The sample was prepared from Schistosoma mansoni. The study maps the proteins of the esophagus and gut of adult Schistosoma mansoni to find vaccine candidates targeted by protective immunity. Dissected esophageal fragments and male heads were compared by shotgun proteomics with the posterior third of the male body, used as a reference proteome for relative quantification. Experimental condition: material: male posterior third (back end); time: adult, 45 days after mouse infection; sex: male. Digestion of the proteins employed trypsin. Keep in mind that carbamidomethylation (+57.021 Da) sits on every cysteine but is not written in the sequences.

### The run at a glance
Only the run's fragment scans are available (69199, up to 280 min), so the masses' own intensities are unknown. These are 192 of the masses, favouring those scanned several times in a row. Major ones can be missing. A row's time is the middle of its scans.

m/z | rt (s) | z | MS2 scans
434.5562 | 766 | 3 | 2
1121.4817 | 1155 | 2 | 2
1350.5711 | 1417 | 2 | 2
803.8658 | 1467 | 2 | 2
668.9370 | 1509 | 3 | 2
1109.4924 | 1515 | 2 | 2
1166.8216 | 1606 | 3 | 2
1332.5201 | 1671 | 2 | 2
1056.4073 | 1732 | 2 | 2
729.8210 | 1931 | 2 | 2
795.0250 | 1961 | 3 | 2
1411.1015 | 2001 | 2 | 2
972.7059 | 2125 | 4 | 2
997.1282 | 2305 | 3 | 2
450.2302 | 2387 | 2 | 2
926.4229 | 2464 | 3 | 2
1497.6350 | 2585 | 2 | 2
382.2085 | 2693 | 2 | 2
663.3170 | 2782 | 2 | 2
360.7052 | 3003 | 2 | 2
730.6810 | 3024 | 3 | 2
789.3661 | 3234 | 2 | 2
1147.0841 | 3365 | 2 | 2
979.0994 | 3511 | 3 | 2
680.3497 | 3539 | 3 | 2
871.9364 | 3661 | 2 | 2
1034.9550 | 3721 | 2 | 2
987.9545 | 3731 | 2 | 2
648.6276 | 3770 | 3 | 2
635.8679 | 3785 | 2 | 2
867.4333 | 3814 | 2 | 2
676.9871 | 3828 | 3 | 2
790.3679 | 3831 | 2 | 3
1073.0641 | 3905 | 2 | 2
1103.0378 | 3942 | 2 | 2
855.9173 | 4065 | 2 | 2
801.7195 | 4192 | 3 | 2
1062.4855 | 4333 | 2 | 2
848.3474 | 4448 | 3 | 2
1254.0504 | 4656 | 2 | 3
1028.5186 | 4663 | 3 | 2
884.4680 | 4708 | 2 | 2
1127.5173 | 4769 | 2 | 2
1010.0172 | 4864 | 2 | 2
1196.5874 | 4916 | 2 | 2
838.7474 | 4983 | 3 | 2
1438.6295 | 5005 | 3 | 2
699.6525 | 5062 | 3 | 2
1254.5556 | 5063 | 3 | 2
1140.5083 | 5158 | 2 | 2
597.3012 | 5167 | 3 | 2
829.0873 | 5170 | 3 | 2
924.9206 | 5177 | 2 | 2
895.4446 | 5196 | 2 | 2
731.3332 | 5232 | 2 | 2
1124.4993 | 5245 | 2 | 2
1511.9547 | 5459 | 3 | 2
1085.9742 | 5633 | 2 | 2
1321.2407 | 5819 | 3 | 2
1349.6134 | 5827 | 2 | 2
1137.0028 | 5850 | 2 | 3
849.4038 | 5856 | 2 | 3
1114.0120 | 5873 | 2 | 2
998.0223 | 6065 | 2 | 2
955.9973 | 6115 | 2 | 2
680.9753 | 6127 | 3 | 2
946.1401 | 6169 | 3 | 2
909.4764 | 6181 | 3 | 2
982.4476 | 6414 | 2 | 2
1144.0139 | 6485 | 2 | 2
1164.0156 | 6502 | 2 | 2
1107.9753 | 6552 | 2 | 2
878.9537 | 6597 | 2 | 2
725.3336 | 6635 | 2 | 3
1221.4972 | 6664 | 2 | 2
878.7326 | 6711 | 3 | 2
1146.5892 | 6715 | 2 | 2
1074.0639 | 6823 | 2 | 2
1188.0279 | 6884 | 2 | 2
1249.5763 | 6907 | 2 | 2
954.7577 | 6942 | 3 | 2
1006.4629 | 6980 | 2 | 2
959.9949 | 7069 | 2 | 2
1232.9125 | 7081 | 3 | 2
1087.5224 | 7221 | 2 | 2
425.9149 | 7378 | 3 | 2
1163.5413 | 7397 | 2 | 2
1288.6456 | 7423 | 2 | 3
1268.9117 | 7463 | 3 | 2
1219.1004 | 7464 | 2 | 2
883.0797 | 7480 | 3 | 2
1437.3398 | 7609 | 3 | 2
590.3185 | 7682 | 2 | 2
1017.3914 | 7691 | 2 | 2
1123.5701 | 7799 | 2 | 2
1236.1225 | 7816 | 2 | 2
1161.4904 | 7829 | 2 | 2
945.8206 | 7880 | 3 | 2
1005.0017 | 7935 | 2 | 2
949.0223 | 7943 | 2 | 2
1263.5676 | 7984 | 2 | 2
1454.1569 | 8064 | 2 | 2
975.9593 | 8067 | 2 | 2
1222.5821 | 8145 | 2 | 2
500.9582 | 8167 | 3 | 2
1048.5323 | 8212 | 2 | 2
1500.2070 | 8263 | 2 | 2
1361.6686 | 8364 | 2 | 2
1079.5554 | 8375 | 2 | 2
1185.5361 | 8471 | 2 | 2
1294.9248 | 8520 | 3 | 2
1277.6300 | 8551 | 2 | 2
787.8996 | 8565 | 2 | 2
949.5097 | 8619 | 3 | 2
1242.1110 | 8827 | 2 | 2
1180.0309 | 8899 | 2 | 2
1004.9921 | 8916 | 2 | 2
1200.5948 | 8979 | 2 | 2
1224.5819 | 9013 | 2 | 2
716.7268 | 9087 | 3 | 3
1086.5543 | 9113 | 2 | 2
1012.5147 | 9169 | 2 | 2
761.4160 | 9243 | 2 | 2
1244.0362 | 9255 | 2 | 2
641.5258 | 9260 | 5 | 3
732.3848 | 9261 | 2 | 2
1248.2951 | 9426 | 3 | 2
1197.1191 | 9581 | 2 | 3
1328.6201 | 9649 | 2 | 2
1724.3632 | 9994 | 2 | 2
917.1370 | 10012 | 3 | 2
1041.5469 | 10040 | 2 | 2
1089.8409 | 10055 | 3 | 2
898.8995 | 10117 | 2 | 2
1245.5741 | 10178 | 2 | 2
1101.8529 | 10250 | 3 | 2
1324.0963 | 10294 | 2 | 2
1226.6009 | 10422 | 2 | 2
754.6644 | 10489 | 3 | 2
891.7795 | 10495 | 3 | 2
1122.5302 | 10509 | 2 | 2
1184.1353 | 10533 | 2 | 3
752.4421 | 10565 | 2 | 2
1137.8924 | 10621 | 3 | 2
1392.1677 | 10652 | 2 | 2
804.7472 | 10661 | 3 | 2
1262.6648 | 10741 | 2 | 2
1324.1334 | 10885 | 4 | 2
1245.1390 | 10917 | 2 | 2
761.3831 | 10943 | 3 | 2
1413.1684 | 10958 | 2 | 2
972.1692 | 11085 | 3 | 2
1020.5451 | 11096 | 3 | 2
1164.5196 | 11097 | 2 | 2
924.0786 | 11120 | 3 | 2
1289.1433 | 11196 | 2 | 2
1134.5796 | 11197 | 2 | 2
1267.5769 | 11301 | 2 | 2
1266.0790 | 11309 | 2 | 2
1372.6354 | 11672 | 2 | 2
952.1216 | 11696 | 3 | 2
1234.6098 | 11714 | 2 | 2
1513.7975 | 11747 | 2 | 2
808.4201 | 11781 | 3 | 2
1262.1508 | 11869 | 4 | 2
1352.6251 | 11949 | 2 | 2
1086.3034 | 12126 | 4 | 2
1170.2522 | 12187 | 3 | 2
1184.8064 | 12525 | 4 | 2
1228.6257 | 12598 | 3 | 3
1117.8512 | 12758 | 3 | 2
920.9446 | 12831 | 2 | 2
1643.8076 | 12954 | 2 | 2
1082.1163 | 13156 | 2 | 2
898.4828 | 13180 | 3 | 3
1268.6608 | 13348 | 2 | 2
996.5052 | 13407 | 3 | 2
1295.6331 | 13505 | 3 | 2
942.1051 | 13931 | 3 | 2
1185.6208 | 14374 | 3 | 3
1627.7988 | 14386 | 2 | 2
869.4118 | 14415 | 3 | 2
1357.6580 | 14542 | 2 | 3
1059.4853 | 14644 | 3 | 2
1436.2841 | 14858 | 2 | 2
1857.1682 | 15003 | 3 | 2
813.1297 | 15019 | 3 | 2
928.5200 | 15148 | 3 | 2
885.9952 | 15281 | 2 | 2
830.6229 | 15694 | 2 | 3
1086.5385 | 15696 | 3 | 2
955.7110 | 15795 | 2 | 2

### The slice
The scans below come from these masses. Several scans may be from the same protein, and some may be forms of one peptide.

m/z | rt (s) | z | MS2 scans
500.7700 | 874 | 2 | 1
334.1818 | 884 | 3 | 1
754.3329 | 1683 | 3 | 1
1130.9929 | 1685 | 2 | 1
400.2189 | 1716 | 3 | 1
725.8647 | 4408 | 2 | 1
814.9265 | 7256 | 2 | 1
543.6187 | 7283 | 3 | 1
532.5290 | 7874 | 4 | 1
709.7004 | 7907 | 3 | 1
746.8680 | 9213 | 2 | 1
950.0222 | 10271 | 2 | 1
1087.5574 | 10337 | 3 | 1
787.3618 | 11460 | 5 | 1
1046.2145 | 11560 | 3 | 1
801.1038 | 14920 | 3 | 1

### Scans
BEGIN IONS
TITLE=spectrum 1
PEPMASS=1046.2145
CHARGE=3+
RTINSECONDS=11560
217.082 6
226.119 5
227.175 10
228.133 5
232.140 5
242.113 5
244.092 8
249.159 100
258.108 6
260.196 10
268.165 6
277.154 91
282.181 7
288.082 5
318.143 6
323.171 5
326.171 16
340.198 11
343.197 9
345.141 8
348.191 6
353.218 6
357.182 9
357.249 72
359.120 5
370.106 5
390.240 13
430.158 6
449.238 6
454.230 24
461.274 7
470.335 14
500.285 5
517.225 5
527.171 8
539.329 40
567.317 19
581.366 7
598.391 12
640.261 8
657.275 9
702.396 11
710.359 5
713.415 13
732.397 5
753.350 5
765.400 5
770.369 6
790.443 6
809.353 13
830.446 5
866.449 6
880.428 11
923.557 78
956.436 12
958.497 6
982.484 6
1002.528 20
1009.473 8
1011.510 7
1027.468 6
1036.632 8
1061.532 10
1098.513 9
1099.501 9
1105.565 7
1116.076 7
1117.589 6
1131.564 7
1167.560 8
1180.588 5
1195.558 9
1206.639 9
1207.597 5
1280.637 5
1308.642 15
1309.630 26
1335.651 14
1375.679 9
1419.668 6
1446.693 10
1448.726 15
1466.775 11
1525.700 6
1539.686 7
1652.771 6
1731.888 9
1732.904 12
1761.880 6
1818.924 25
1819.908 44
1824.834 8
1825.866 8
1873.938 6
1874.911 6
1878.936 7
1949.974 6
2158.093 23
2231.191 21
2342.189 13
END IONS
Peptide call: YLIATSEQPIAAFHQDEWLPIDQLPIK, 0.99
Peak assignments: 217.082 = int. SE, 226.119 = int. QP, 227.175 = int. LI, 244.092 = int. QD, 249.159 = a2, 258.108 = int. EQ, 260.196 = y2, 277.154 = b2, 282.181 = int. PIA, 326.171 = int. PID, 345.141 = int. SEQ, 353.218 = int. PIAA, 357.249 = y3, 390.240 = b3, 454.230 = int. PIDQ, 461.274 = b4, 470.335 = y4, 500.285 = int. PIAAF, 581.366 = y5-NH3, 598.391 = y5, 713.415 = y6, 866.449 = y14^2, 923.557 = y8, 1002.528 = y17-NH3^2, 1036.632 = y9, 1116.076 = y19^2, 1466.775 = y12, 1731.888 = y14, 1732.904 = y14+i, 1949.974 = y16, 2231.191 = y19, 2342.189 = y20-NH3
Apparently also in the isolation window: NGDAANILLVPNKPLCLETFQQYPPLGR (3+, m/z 1046.88): 232.140 = y2, 539.329 = y5, 702.396 = y6, 830.446 = y7, 1818.924 = y15, 2158.093 = y18

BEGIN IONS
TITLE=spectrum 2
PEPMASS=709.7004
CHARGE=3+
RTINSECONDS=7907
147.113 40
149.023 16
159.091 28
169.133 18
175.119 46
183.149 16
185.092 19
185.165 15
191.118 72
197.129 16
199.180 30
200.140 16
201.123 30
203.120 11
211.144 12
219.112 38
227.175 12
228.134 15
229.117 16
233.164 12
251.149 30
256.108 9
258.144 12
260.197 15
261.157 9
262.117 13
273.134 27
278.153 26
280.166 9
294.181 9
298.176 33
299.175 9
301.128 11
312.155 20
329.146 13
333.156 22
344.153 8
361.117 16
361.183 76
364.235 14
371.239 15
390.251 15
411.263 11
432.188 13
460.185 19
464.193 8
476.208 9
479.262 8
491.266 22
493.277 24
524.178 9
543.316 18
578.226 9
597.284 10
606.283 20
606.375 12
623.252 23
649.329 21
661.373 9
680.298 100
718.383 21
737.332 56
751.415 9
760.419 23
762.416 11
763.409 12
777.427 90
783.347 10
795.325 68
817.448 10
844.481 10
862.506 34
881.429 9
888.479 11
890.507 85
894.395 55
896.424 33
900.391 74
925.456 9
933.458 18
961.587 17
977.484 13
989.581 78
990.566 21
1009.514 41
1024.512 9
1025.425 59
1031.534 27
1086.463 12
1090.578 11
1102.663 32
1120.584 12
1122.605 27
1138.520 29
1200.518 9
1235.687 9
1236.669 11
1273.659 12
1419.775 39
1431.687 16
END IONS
Peptide call: KPLSHVDLVIMVDGFDGER, 0.99
Peak assignments: 175.119 = y1, 280.166 = int. PLS-H2O, 298.176 = int. PLS, 344.153 = y3-NH3, 361.183 = y3, 476.208 = y4, 543.316 = b10-NH3^2, 649.329 = int. PLSHVD, 680.298 = y6, 777.427 = b7, 795.325 = y7, 817.448 = b15-H2O^2, 890.507 = b8, 894.395 = y8, 961.587 = a9, 989.581 = b9, 1025.425 = y9, 1102.663 = b10, 1138.520 = y10

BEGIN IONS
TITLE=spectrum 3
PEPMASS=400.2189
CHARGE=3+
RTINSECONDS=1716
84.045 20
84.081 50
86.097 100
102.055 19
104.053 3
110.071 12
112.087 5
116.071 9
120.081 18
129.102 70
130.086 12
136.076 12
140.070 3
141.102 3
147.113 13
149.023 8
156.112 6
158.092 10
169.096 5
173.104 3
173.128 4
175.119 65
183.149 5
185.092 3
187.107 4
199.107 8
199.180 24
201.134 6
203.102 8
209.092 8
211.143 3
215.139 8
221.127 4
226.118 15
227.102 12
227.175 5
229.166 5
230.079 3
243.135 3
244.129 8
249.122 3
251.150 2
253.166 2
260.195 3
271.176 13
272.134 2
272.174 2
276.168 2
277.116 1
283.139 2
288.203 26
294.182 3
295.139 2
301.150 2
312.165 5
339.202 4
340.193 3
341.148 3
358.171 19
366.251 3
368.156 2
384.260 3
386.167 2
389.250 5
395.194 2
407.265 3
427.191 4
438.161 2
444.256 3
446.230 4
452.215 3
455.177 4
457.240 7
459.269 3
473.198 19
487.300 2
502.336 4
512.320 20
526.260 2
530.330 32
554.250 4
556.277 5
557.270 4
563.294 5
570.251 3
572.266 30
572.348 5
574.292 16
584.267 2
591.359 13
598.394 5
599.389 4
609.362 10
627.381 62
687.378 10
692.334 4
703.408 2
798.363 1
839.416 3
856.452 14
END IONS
Peptide call: VDKGGDPELIR, 0.99
Peak assignments: 84.045 = imm(E-H2O), 84.081 = imm(K-NH3), 86.097 = imm(L/I), 102.055 = imm(E), 112.087 = imm(R-NH3), 158.092 = y1-NH3, 175.119 = y1, 187.107 = a2, 199.107 = int. PE-CO, 199.180 = int. LI-CO, 209.092 = int. PE-H2O, 215.139 = int. EL-CO, 227.102 = int. PE, 227.175 = int. LI, 243.135 = int. EL, 244.129 = int. DK, 271.176 = y2-NH3, 288.203 = y2, 301.150 = int. DKG, 358.171 = int. DKGG, 384.260 = y3-NH3, 457.240 = b5, 512.320 = y4-H2O, 530.330 = y4, 572.266 = b6, 627.381 = y5, 798.363 = b8, 856.452 = y8

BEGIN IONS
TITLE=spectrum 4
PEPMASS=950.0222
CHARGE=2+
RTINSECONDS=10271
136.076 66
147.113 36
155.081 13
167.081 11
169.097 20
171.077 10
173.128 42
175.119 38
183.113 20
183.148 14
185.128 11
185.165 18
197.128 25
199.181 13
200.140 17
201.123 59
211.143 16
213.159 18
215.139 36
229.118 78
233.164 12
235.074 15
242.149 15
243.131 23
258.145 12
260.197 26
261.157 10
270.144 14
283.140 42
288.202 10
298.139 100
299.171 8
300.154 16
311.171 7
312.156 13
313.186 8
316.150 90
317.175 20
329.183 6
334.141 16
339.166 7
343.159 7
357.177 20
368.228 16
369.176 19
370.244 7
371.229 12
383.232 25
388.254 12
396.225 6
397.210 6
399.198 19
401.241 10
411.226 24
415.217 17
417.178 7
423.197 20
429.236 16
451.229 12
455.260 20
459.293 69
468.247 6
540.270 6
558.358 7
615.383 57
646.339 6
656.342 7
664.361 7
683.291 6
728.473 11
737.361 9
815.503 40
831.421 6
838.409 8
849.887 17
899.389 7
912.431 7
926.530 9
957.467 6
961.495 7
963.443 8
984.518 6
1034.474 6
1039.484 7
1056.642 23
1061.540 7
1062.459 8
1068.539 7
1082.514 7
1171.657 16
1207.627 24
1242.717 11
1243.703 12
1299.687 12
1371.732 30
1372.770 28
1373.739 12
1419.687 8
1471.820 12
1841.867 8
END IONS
Peptide call: LDSLVEADLQSLGVAQLK, 0.99
Peak assignments: 147.113 = y1, 201.123 = a2, 229.118 = b2, 258.145 = int. SLG, 260.197 = y2, 298.139 = b3-H2O, 299.171 = int. VAQ, 300.154 = int. VEA, 311.171 = int. LQS-H2O, 313.186 = int. AQL, 316.150 = b3, 329.183 = int. LQS, 357.177 = int. DLQ, 370.244 = y3-H2O, 371.229 = y3-NH3, 388.254 = y3, 401.241 = a4, 411.226 = b4-H2O, 415.217 = int. DSLV, 429.236 = b4, 459.293 = y4, 558.358 = y5, 615.383 = y6, 728.473 = y7, 815.503 = y8, 926.530 = y9-NH3, 1056.642 = y10, 1171.657 = y11, 1242.717 = y12, 1371.732 = y13

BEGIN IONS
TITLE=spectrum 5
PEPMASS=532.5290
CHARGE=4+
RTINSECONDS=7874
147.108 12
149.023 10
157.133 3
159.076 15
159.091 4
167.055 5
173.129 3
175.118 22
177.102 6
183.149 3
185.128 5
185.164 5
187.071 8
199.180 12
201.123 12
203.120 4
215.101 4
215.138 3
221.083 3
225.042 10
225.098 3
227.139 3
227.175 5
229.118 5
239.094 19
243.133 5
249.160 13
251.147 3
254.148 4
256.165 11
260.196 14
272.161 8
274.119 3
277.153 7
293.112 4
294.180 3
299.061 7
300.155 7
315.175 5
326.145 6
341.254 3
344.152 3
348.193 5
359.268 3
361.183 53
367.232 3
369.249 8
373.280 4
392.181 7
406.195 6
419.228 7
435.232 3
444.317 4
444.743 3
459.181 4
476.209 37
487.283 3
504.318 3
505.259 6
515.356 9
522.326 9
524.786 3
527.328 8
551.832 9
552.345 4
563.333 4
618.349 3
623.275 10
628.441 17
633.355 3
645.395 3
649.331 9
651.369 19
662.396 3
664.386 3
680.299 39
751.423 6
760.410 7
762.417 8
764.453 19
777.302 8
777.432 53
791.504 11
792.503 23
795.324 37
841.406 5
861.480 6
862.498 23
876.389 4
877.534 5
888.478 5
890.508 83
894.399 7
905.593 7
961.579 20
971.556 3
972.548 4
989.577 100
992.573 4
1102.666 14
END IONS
The same neutral mass as scan 2, in a different charge state. The peaks in common include scan 2's b9, b10, y1, y3, y4, y6, y7 and y8.
Peptide call: KPLSHVDLVIMVDGFDGER, 0.99
Peak assignments: 159.076 = int. GE-CO, 173.129 = int. LS-CO, 175.118 = y1, 187.071 = int. GE, 201.123 = int. LS, 215.101 = int. VD, 225.098 = int. SH, 229.118 = int. DL, 344.152 = y3-NH3, 361.183 = y3, 435.232 = int. PLSH, 459.181 = y4-NH3, 476.209 = y4, 551.832 = b10^2, 563.333 = b5, 623.275 = y5, 649.331 = int. PLSHVD, 662.396 = b6, 680.299 = y6, 777.432 = b7, 795.324 = y7, 876.389 = y8-H2O, 890.508 = b8, 894.399 = y8, 961.579 = a9, 971.556 = b9-H2O, 972.548 = b9-NH3, 989.577 = b9, 1102.666 = b10

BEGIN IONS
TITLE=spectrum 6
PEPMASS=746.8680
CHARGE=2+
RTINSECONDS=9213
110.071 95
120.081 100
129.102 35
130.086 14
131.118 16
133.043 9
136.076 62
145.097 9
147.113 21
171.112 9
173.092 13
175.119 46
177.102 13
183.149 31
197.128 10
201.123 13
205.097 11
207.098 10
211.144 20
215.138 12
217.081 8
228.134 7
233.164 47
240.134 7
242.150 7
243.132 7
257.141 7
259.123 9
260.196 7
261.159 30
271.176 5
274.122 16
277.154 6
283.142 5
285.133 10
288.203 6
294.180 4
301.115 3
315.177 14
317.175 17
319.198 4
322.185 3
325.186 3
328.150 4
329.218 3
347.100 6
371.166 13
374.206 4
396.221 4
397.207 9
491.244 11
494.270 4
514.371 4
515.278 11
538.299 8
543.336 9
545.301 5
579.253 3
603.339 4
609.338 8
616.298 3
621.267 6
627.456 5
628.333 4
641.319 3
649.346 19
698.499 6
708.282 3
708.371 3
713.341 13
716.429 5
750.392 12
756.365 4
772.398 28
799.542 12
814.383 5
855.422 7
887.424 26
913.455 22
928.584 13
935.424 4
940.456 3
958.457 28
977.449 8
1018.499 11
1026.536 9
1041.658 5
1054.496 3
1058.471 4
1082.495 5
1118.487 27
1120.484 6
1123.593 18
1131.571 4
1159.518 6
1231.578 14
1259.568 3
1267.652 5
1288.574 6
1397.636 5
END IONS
Peptide call: FLLCADYASYIR at M+1, 0.90; alternatively GFTPLYTPFFM(ox)R, 0.05
Peak assignments (best match): 120.081 = imm(F), 133.043 = imm(C(cam)), 136.076 = imm(Y), 175.119 = y1, 233.164 = a2, 261.159 = b2, 271.176 = y2-NH3, 288.203 = y2, 347.100 = int. CAD, 538.299 = y4, 609.338 = y5, 616.298 = y10^2, 772.398 = y6, 887.424 = y7, 940.456 = y8-H2O, 958.457 = y8, 1118.487 = y9, 1231.578 = y10

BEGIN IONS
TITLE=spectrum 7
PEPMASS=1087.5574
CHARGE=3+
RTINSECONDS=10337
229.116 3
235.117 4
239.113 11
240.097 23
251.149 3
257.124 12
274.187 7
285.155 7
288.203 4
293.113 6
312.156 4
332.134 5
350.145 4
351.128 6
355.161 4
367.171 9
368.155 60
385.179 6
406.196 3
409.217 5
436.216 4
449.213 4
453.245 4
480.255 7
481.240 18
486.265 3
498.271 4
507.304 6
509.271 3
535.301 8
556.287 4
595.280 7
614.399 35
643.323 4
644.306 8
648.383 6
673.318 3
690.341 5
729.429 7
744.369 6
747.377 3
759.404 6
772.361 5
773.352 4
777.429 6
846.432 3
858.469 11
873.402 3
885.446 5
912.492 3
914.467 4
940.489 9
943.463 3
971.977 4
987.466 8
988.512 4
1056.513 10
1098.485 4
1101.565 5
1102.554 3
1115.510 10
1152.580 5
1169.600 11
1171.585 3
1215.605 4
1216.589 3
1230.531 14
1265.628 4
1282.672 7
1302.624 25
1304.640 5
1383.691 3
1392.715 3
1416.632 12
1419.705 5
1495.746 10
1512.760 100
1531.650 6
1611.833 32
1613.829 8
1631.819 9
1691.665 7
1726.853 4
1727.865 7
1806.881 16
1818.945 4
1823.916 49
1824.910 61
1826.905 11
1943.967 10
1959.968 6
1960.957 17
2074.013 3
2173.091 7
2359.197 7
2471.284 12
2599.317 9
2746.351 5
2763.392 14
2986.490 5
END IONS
Peptide call: QQQLYEIGNLLHPDVPISNNEEDNLVIR, 0.99
Peak assignments: 235.117 = int. HP, 239.113 = b2-H2O, 240.097 = b2-NH3, 251.149 = int. LH, 257.124 = b2, 285.155 = int. IGN, 288.203 = y2, 293.113 = int. YE, 312.156 = int. PDV, 350.145 = int. HPD, 367.171 = b3-H2O, 368.155 = b3-NH3, 385.179 = b3, 406.196 = int. LYE, 449.213 = int. HPDV, 480.255 = b4-H2O, 481.240 = b4-NH3, 498.271 = b4, 614.399 = y5, 643.323 = b5-H2O, 644.306 = b5-NH3, 729.429 = y6, 772.361 = b6-H2O, 773.352 = b6-NH3, 858.469 = y7, 885.446 = b7-H2O, 914.467 = b16-H2O^2, 943.463 = b8-NH3, 971.977 = y17-H2O^2, 1056.513 = b9-H2O, 1101.565 = y9, 1169.600 = b10-H2O, 1215.605 = y10, 1282.672 = b11-H2O, 1302.624 = y11, 1495.746 = y13-NH3, 1512.760 = y13, 1611.833 = y14, 1631.819 = b14-H2O, 1726.853 = y15, 1727.865 = y15+i, 1806.881 = y16-NH3, 1823.916 = y16, 1824.910 = y16+i, 1943.967 = y17-NH3, 1960.957 = y17, 2471.284 = y22, 2746.351 = y24-NH3, 2763.392 = y24, 2986.490 = y26-H2O

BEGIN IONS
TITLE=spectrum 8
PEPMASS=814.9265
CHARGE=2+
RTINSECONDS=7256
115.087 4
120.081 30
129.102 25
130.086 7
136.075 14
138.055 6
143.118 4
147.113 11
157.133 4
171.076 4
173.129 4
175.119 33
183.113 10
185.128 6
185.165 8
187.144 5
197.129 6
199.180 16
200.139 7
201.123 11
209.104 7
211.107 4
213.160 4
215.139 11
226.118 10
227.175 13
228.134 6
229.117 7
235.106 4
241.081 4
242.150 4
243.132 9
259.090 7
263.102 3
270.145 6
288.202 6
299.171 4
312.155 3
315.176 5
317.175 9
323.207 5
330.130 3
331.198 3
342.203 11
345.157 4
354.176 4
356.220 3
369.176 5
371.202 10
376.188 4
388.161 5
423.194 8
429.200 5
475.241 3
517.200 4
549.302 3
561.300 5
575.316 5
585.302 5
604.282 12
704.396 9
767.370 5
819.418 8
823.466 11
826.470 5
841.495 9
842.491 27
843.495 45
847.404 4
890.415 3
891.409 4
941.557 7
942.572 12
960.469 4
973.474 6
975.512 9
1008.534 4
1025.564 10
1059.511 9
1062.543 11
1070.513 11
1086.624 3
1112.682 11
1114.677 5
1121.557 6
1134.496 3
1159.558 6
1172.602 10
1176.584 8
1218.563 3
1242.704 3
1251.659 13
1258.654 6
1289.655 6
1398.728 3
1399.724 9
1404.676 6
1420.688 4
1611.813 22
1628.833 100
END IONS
Peptide call: RVDLLLEADENWR, 0.90
Peak assignments: 175.119 = y1, 354.176 = b3-NH3, 371.202 = b3, 475.241 = y3, 604.282 = y4, 1008.534 = b9-NH3, 1025.564 = b9, 1258.654 = y10, 1628.833 = precursor

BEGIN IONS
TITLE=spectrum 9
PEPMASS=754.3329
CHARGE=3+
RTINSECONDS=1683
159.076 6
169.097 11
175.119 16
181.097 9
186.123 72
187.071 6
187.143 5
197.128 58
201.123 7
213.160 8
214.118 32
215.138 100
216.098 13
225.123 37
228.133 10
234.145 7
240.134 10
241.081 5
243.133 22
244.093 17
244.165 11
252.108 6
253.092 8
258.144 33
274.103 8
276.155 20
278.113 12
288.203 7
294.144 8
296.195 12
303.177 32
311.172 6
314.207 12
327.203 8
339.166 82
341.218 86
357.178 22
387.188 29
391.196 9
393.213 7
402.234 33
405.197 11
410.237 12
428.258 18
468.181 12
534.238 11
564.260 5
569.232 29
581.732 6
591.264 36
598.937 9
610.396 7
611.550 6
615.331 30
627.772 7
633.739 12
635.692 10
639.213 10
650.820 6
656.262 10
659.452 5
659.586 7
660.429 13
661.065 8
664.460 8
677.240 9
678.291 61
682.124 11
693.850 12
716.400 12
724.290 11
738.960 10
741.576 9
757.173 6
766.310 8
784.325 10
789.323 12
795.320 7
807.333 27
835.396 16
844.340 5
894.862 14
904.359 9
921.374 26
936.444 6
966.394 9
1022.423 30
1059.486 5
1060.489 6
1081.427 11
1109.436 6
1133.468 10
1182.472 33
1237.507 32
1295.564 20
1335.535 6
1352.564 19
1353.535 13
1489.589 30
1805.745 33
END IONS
Peptide call: ELNVTTNHDSQTNESGEEEK, 0.99
Peak assignments: 159.076 = int. GE-CO, 186.123 = int. NV-CO, 187.071 = int. GE, 201.123 = int. VT, 214.118 = int. NV, 215.138 = a2, 216.098 = int. TN, 225.123 = b2-H2O, 228.133 = int. LN, 243.133 = b2, 244.093 = int. NE, 252.108 = int. NH, 253.092 = int. HD, 258.144 = y2-H2O, 274.103 = int. ESG, 276.155 = y2, 327.203 = int. LNV, 339.166 = b3-H2O, 357.178 = b3, 387.188 = y3-H2O, 405.197 = y3, 468.181 = int. TNHD, 534.238 = y4, 591.264 = y5, 678.291 = y6, 789.323 = y7-H2O, 807.333 = y7, 844.340 = y15-NH3^2, 894.862 = y16-NH3^2, 904.359 = y8-NH3, 921.374 = y8, 1022.423 = y9, 1133.468 = y10-NH3, 1237.507 = y11, 1335.535 = y12-NH3, 1352.564 = y12, 1489.589 = y13, 1805.745 = y16

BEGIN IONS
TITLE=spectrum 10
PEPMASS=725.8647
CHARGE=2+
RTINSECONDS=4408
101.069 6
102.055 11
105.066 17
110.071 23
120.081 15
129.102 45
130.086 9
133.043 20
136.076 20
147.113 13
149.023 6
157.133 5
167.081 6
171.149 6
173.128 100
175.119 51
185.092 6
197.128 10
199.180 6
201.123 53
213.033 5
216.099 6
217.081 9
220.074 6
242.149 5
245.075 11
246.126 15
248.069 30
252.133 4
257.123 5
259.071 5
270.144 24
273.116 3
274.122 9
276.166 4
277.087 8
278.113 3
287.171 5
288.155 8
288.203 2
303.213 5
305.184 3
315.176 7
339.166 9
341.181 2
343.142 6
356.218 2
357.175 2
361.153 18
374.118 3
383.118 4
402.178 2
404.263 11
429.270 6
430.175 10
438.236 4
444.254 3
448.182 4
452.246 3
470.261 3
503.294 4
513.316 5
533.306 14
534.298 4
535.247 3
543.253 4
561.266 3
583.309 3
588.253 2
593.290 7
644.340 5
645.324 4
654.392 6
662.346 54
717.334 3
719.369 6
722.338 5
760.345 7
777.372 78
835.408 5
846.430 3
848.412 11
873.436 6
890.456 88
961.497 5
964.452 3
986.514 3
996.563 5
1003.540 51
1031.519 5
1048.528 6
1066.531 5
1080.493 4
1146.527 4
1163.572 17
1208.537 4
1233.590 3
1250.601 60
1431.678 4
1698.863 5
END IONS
Peptide call: SLSCLIDEETKR, 0.99
Peak assignments: 102.055 = imm(E), 133.043 = imm(C(cam)), 173.128 = a2, 175.119 = y1, 201.123 = b2, 217.081 = int. DE-CO, 220.074 = int. SC-CO, 245.075 = int. DE, 246.126 = int. CL-CO, 248.069 = int. SC, 270.144 = b3-H2O, 274.122 = int. CL, 288.155 = b3, 303.213 = y2, 343.142 = int. LSC-H2O, 361.153 = int. LSC, 374.118 = int. DEE, 404.263 = y3, 430.175 = b4-H2O, 448.182 = b4, 533.306 = y4, 561.266 = b5, 644.340 = y5-H2O, 645.324 = y5-NH3, 662.346 = y5, 760.345 = y6-NH3, 777.372 = y6, 873.436 = y7-NH3, 890.456 = y7, 986.514 = y8-NH3, 1003.540 = y8, 1163.572 = y9, 1250.601 = y10

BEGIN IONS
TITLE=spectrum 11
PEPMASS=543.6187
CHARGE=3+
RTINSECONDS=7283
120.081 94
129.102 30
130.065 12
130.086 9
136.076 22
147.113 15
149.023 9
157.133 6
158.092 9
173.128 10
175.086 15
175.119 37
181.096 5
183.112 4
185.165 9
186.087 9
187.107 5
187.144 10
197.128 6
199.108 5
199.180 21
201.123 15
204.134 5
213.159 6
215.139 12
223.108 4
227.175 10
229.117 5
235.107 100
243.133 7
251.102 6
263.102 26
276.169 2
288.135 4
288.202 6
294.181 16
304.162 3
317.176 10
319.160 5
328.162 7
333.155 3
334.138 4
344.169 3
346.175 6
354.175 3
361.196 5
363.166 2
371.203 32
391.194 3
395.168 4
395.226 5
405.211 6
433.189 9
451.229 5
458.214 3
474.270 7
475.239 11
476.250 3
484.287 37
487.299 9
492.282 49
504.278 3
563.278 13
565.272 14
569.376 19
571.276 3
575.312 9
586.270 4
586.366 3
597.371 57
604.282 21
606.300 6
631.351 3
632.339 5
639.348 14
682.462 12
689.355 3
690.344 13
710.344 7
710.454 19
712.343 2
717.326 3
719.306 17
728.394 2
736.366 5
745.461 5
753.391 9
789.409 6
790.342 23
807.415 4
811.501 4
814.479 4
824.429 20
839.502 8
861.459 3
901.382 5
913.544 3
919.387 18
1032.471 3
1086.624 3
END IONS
The same neutral mass as scan 8, in a different charge state and at about the same time. The peaks in common include that scan's b3, y1, y3 and y4.
Peptide call: RVDLLLEADENWR, 0.99
Peak assignments: 158.092 = y1-NH3, 175.119 = y1, 344.169 = y2-NH3, 354.175 = b3-NH3, 361.196 = y2, 371.203 = b3, 458.214 = y3-NH3, 475.239 = y3, 484.287 = b4, 504.278 = b9-H2O^2, 569.376 = a5, 586.270 = y4-H2O, 597.371 = b5, 604.282 = y4, 682.462 = a6, 710.454 = b6, 719.306 = y5, 790.342 = y6, 811.501 = a7, 839.502 = b7, 901.382 = y7-H2O, 919.387 = y7, 1032.471 = y8
Apparently also in the isolation window: DFANFPTFK (2+, m/z 543.77): 147.113 = y1, 263.102 = b2, 294.181 = y2, 334.138 = b3, 395.226 = y3, 492.282 = y4, 639.348 = y5, 753.391 = y6, 824.429 = y7

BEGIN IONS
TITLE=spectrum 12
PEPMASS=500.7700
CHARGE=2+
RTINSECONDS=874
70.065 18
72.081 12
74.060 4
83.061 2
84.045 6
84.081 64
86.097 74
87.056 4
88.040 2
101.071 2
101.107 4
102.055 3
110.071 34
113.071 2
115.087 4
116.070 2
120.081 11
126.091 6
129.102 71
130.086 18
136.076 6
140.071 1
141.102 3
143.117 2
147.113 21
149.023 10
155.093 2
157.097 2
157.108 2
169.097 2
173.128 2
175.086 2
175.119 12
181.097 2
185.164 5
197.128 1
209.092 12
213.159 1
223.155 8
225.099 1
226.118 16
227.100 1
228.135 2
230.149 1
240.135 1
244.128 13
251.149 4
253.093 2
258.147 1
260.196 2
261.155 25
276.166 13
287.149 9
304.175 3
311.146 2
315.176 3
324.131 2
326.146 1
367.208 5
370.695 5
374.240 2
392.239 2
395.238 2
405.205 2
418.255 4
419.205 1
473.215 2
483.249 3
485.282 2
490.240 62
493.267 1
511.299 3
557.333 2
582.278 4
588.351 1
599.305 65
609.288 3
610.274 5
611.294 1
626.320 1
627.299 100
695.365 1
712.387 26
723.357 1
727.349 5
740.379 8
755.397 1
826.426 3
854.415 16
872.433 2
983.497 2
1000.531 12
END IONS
Peptide call: FRADHLNK, 0.99
Peak assignments: 84.081 = imm(K-NH3), 86.097 = imm(L/I), 87.056 = imm(N), 88.040 = imm(D), 101.107 = imm(K), 110.071 = imm(H), 120.081 = imm(F), 129.102 = y1-H2O, 130.086 = y1-NH3, 147.113 = y1, 223.155 = int. HL-CO, 225.099 = int. DH-CO, 228.135 = int. LN, 244.128 = y2-NH3, 251.149 = int. HL, 253.093 = int. DH, 261.155 = y2, 287.149 = b2-NH3, 304.175 = b2, 324.131 = int. ADH, 370.695 = b6^2, 374.240 = y3, 419.205 = b7-NH3^2, 473.215 = b4-NH3, 490.240 = b4, 511.299 = y4, 599.305 = a5, 609.288 = b5-H2O, 610.274 = b5-NH3, 626.320 = y5, 627.299 = b5, 712.387 = a6, 723.357 = b6-NH3, 740.379 = b6, 826.426 = a7, 854.415 = b7, 1000.531 = precursor

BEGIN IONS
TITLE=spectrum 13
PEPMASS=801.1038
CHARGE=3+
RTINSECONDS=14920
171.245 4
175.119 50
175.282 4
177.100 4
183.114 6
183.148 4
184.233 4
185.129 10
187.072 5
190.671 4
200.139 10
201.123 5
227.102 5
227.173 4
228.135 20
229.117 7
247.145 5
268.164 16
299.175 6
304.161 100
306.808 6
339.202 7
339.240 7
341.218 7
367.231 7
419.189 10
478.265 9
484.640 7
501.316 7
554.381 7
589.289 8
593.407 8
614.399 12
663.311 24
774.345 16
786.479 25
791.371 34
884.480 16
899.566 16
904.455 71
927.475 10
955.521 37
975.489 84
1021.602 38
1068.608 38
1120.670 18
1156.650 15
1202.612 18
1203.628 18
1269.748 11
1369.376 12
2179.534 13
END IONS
Peptide call: GP(ox)LVFLEQAIINLALQMLDER at M+2, 0.90
Peak assignments: 175.119 = y1, 185.129 = int. AI, 200.139 = int. IN-CO, 201.123 = int. LD-CO, 227.173 = int. II, 228.135 = int. IN, 229.117 = int. LD, 247.145 = int. VF, 304.161 = y2, 341.218 = int. IIN, 419.189 = y3, 663.311 = y5, 774.345 = y6-NH3, 791.371 = y6, 904.455 = y7, 975.489 = y8, 1202.612 = y10

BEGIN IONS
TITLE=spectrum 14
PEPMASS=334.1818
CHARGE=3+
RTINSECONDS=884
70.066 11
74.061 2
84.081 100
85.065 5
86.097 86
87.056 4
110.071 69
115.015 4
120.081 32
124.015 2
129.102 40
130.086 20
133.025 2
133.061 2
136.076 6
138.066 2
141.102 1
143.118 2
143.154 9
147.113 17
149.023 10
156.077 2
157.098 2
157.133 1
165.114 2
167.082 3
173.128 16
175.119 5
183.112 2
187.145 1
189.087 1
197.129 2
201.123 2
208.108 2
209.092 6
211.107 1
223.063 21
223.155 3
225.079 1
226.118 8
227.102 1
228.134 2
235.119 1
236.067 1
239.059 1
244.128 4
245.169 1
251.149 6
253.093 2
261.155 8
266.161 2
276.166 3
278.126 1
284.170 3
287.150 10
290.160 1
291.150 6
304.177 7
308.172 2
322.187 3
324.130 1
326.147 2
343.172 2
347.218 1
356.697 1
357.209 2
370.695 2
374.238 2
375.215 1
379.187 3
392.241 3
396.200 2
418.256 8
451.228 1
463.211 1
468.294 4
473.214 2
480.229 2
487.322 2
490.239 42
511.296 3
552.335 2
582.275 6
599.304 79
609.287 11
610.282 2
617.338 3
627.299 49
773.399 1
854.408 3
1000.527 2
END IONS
The same neutral mass as scan 12, at another charge and at about the same time. Shared peaks include scan 12's b2, b4, b5, b6^2, y1, y2, y3 and y4.
Peptide call: FRADHLNK, 0.99
Peak assignments: 74.061 = y1^2, 84.081 = imm(K-NH3), 86.097 = imm(L/I), 87.056 = imm(N), 110.071 = imm(H), 120.081 = imm(F), 129.102 = y1-H2O, 130.086 = y1-NH3, 147.113 = y1, 223.155 = int. HL-CO, 228.134 = int. LN, 244.128 = y2-NH3, 251.149 = int. HL, 253.093 = int. DH, 261.155 = y2, 287.150 = b2-NH3, 304.177 = b2, 324.130 = int. ADH, 343.172 = int. RAD, 347.218 = a3, 357.209 = b3-H2O, 370.695 = b6^2, 374.238 = y3, 375.215 = b3, 473.214 = b4-NH3, 480.229 = int. RADH, 490.239 = b4, 511.296 = y4, 599.304 = a5, 609.287 = b5-H2O, 610.282 = b5-NH3, 627.299 = b5, 1000.527 = precursor

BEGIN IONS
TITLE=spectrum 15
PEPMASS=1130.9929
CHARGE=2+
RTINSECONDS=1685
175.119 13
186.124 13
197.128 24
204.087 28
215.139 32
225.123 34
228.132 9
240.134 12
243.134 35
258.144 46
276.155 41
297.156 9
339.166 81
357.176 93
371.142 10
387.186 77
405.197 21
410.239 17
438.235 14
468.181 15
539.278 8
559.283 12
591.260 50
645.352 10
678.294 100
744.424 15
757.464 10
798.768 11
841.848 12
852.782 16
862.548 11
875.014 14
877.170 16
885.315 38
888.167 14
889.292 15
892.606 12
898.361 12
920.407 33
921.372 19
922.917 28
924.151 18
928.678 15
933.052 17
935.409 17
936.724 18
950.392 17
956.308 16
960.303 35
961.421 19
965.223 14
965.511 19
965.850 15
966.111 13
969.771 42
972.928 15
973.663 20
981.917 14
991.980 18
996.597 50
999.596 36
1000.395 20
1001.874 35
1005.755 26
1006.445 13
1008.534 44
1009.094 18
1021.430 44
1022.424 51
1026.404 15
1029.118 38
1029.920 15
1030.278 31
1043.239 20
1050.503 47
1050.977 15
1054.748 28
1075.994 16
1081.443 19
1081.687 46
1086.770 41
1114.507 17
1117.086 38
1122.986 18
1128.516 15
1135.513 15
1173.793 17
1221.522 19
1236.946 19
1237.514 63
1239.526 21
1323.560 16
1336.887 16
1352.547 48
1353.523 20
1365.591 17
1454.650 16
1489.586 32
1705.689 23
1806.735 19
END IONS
Same neutral mass as scan 9, at another charge and at about the same time. Recurring here: scan 9's y3, y5, y6, y8, y9, y11, y12 and y13.
Peptide call: ELNVTTNHDSQTNESGEEEK, 0.99
Peak assignments: 215.139 = a2, 225.123 = b2-H2O, 243.134 = b2, 258.144 = y2-H2O, 276.155 = y2, 339.166 = b3-H2O, 357.176 = b3, 387.186 = y3-H2O, 405.197 = y3, 438.235 = b4-H2O, 468.181 = int. TNHD, 539.278 = b5-H2O, 591.260 = y5, 678.294 = y6, 921.372 = y8, 1006.445 = b9-H2O, 1022.424 = y9, 1237.514 = y11, 1352.547 = y12, 1454.650 = b13, 1489.586 = y13

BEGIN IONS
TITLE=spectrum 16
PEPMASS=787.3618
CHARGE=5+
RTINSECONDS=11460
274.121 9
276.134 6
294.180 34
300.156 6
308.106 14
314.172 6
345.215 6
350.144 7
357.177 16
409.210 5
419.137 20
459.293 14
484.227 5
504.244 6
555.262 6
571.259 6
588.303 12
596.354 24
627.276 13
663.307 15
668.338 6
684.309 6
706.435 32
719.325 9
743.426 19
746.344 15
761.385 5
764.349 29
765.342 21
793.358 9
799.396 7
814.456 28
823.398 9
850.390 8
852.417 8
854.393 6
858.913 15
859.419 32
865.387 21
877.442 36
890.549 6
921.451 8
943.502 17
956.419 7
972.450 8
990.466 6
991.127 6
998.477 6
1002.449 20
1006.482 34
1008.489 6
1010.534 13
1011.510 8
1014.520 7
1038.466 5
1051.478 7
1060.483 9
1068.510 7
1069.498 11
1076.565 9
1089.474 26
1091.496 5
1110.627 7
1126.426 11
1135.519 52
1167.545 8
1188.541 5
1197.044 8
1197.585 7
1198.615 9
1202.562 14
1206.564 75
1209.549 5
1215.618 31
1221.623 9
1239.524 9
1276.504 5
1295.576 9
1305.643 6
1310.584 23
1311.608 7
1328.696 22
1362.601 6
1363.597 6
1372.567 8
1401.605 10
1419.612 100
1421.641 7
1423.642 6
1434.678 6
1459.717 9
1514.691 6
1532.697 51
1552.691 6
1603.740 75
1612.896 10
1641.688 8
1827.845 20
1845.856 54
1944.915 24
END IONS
Peptide call: VEQFCITSPHDNLSWEMFDHMISNAEAFHQALK, 0.90
Peak assignments: 357.177 = b3, 459.293 = y4, 504.244 = b4, 596.354 = y5, 743.426 = y6, 814.456 = y7, 921.451 = y16-NH3^2, 943.502 = y8, 972.450 = b16^2, 1014.520 = y9, 1051.478 = y18-NH3^2, 1197.585 = y11-H2O, 1215.618 = y11, 1311.608 = precursor^3, 1328.696 = y12, 1459.717 = y13

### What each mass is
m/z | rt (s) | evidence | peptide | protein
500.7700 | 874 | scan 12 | FRADHLNK | serine--tRNA ligase (G4VIZ9)
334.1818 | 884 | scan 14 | FRADHLNK | serine--tRNA ligase (G4VIZ9)
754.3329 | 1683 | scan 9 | ELNVTTNHDSQTNESGEEEK | serine--tRNA ligase (G4VIZ9)
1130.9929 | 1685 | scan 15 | ELNVTTNHDSQTNESGEEEK | serine--tRNA ligase (G4VIZ9)
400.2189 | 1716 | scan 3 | VDKGGDPELIR | serine--tRNA ligase (G4VIZ9)
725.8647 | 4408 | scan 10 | SLSCLIDEETKR | serine--tRNA ligase (G4VIZ9)
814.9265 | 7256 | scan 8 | RVDLLLEADENWR | serine--tRNA ligase (G4VIZ9)
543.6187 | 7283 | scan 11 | RVDLLLEADENWR | serine--tRNA ligase (G4VIZ9)
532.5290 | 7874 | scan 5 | KPLSHVDLVIMVDGFDGER | serine--tRNA ligase (G4VIZ9)
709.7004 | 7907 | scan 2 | KPLSHVDLVIMVDGFDGER | serine--tRNA ligase (G4VIZ9)
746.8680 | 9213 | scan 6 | FLLCADYASYIR at M+1 | Alpha-1,4 glucan phosphorylase (A0A3Q0KNL7)
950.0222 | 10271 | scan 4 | LDSLVEADLQSLGVAQLK | serine--tRNA ligase (G4VIZ9)
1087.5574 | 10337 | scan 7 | QQQLYEIGNLLHPDVPISNNEEDNLVIR | serine--tRNA ligase (G4VIZ9)
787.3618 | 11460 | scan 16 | VEQFCITSPHDNLSWEMFDHMISNAEAFHQALK | serine--tRNA ligase (G4VIZ9)
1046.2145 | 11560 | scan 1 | YLIATSEQPIAAFHQDEWLPIDQLPIK | serine--tRNA ligase (G4VIZ9)
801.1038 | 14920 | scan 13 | GP(ox)LVFLEQAIINLALQMLDER at M+2 | serine--tRNA ligase (G4VIZ9)

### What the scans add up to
- Scans 1, 2, 3, 4, 5, 7, 8, 9, 10, 11, 12, 13, 14, 15 and 16: 11 peptides of serine--tRNA ligase (G4VIZ9). These scans cover residues 10-20, 32-44, 48-55, 89-118, 131-158, 167-185, 199-219, 256-302 and 333-365 of its 619 residues.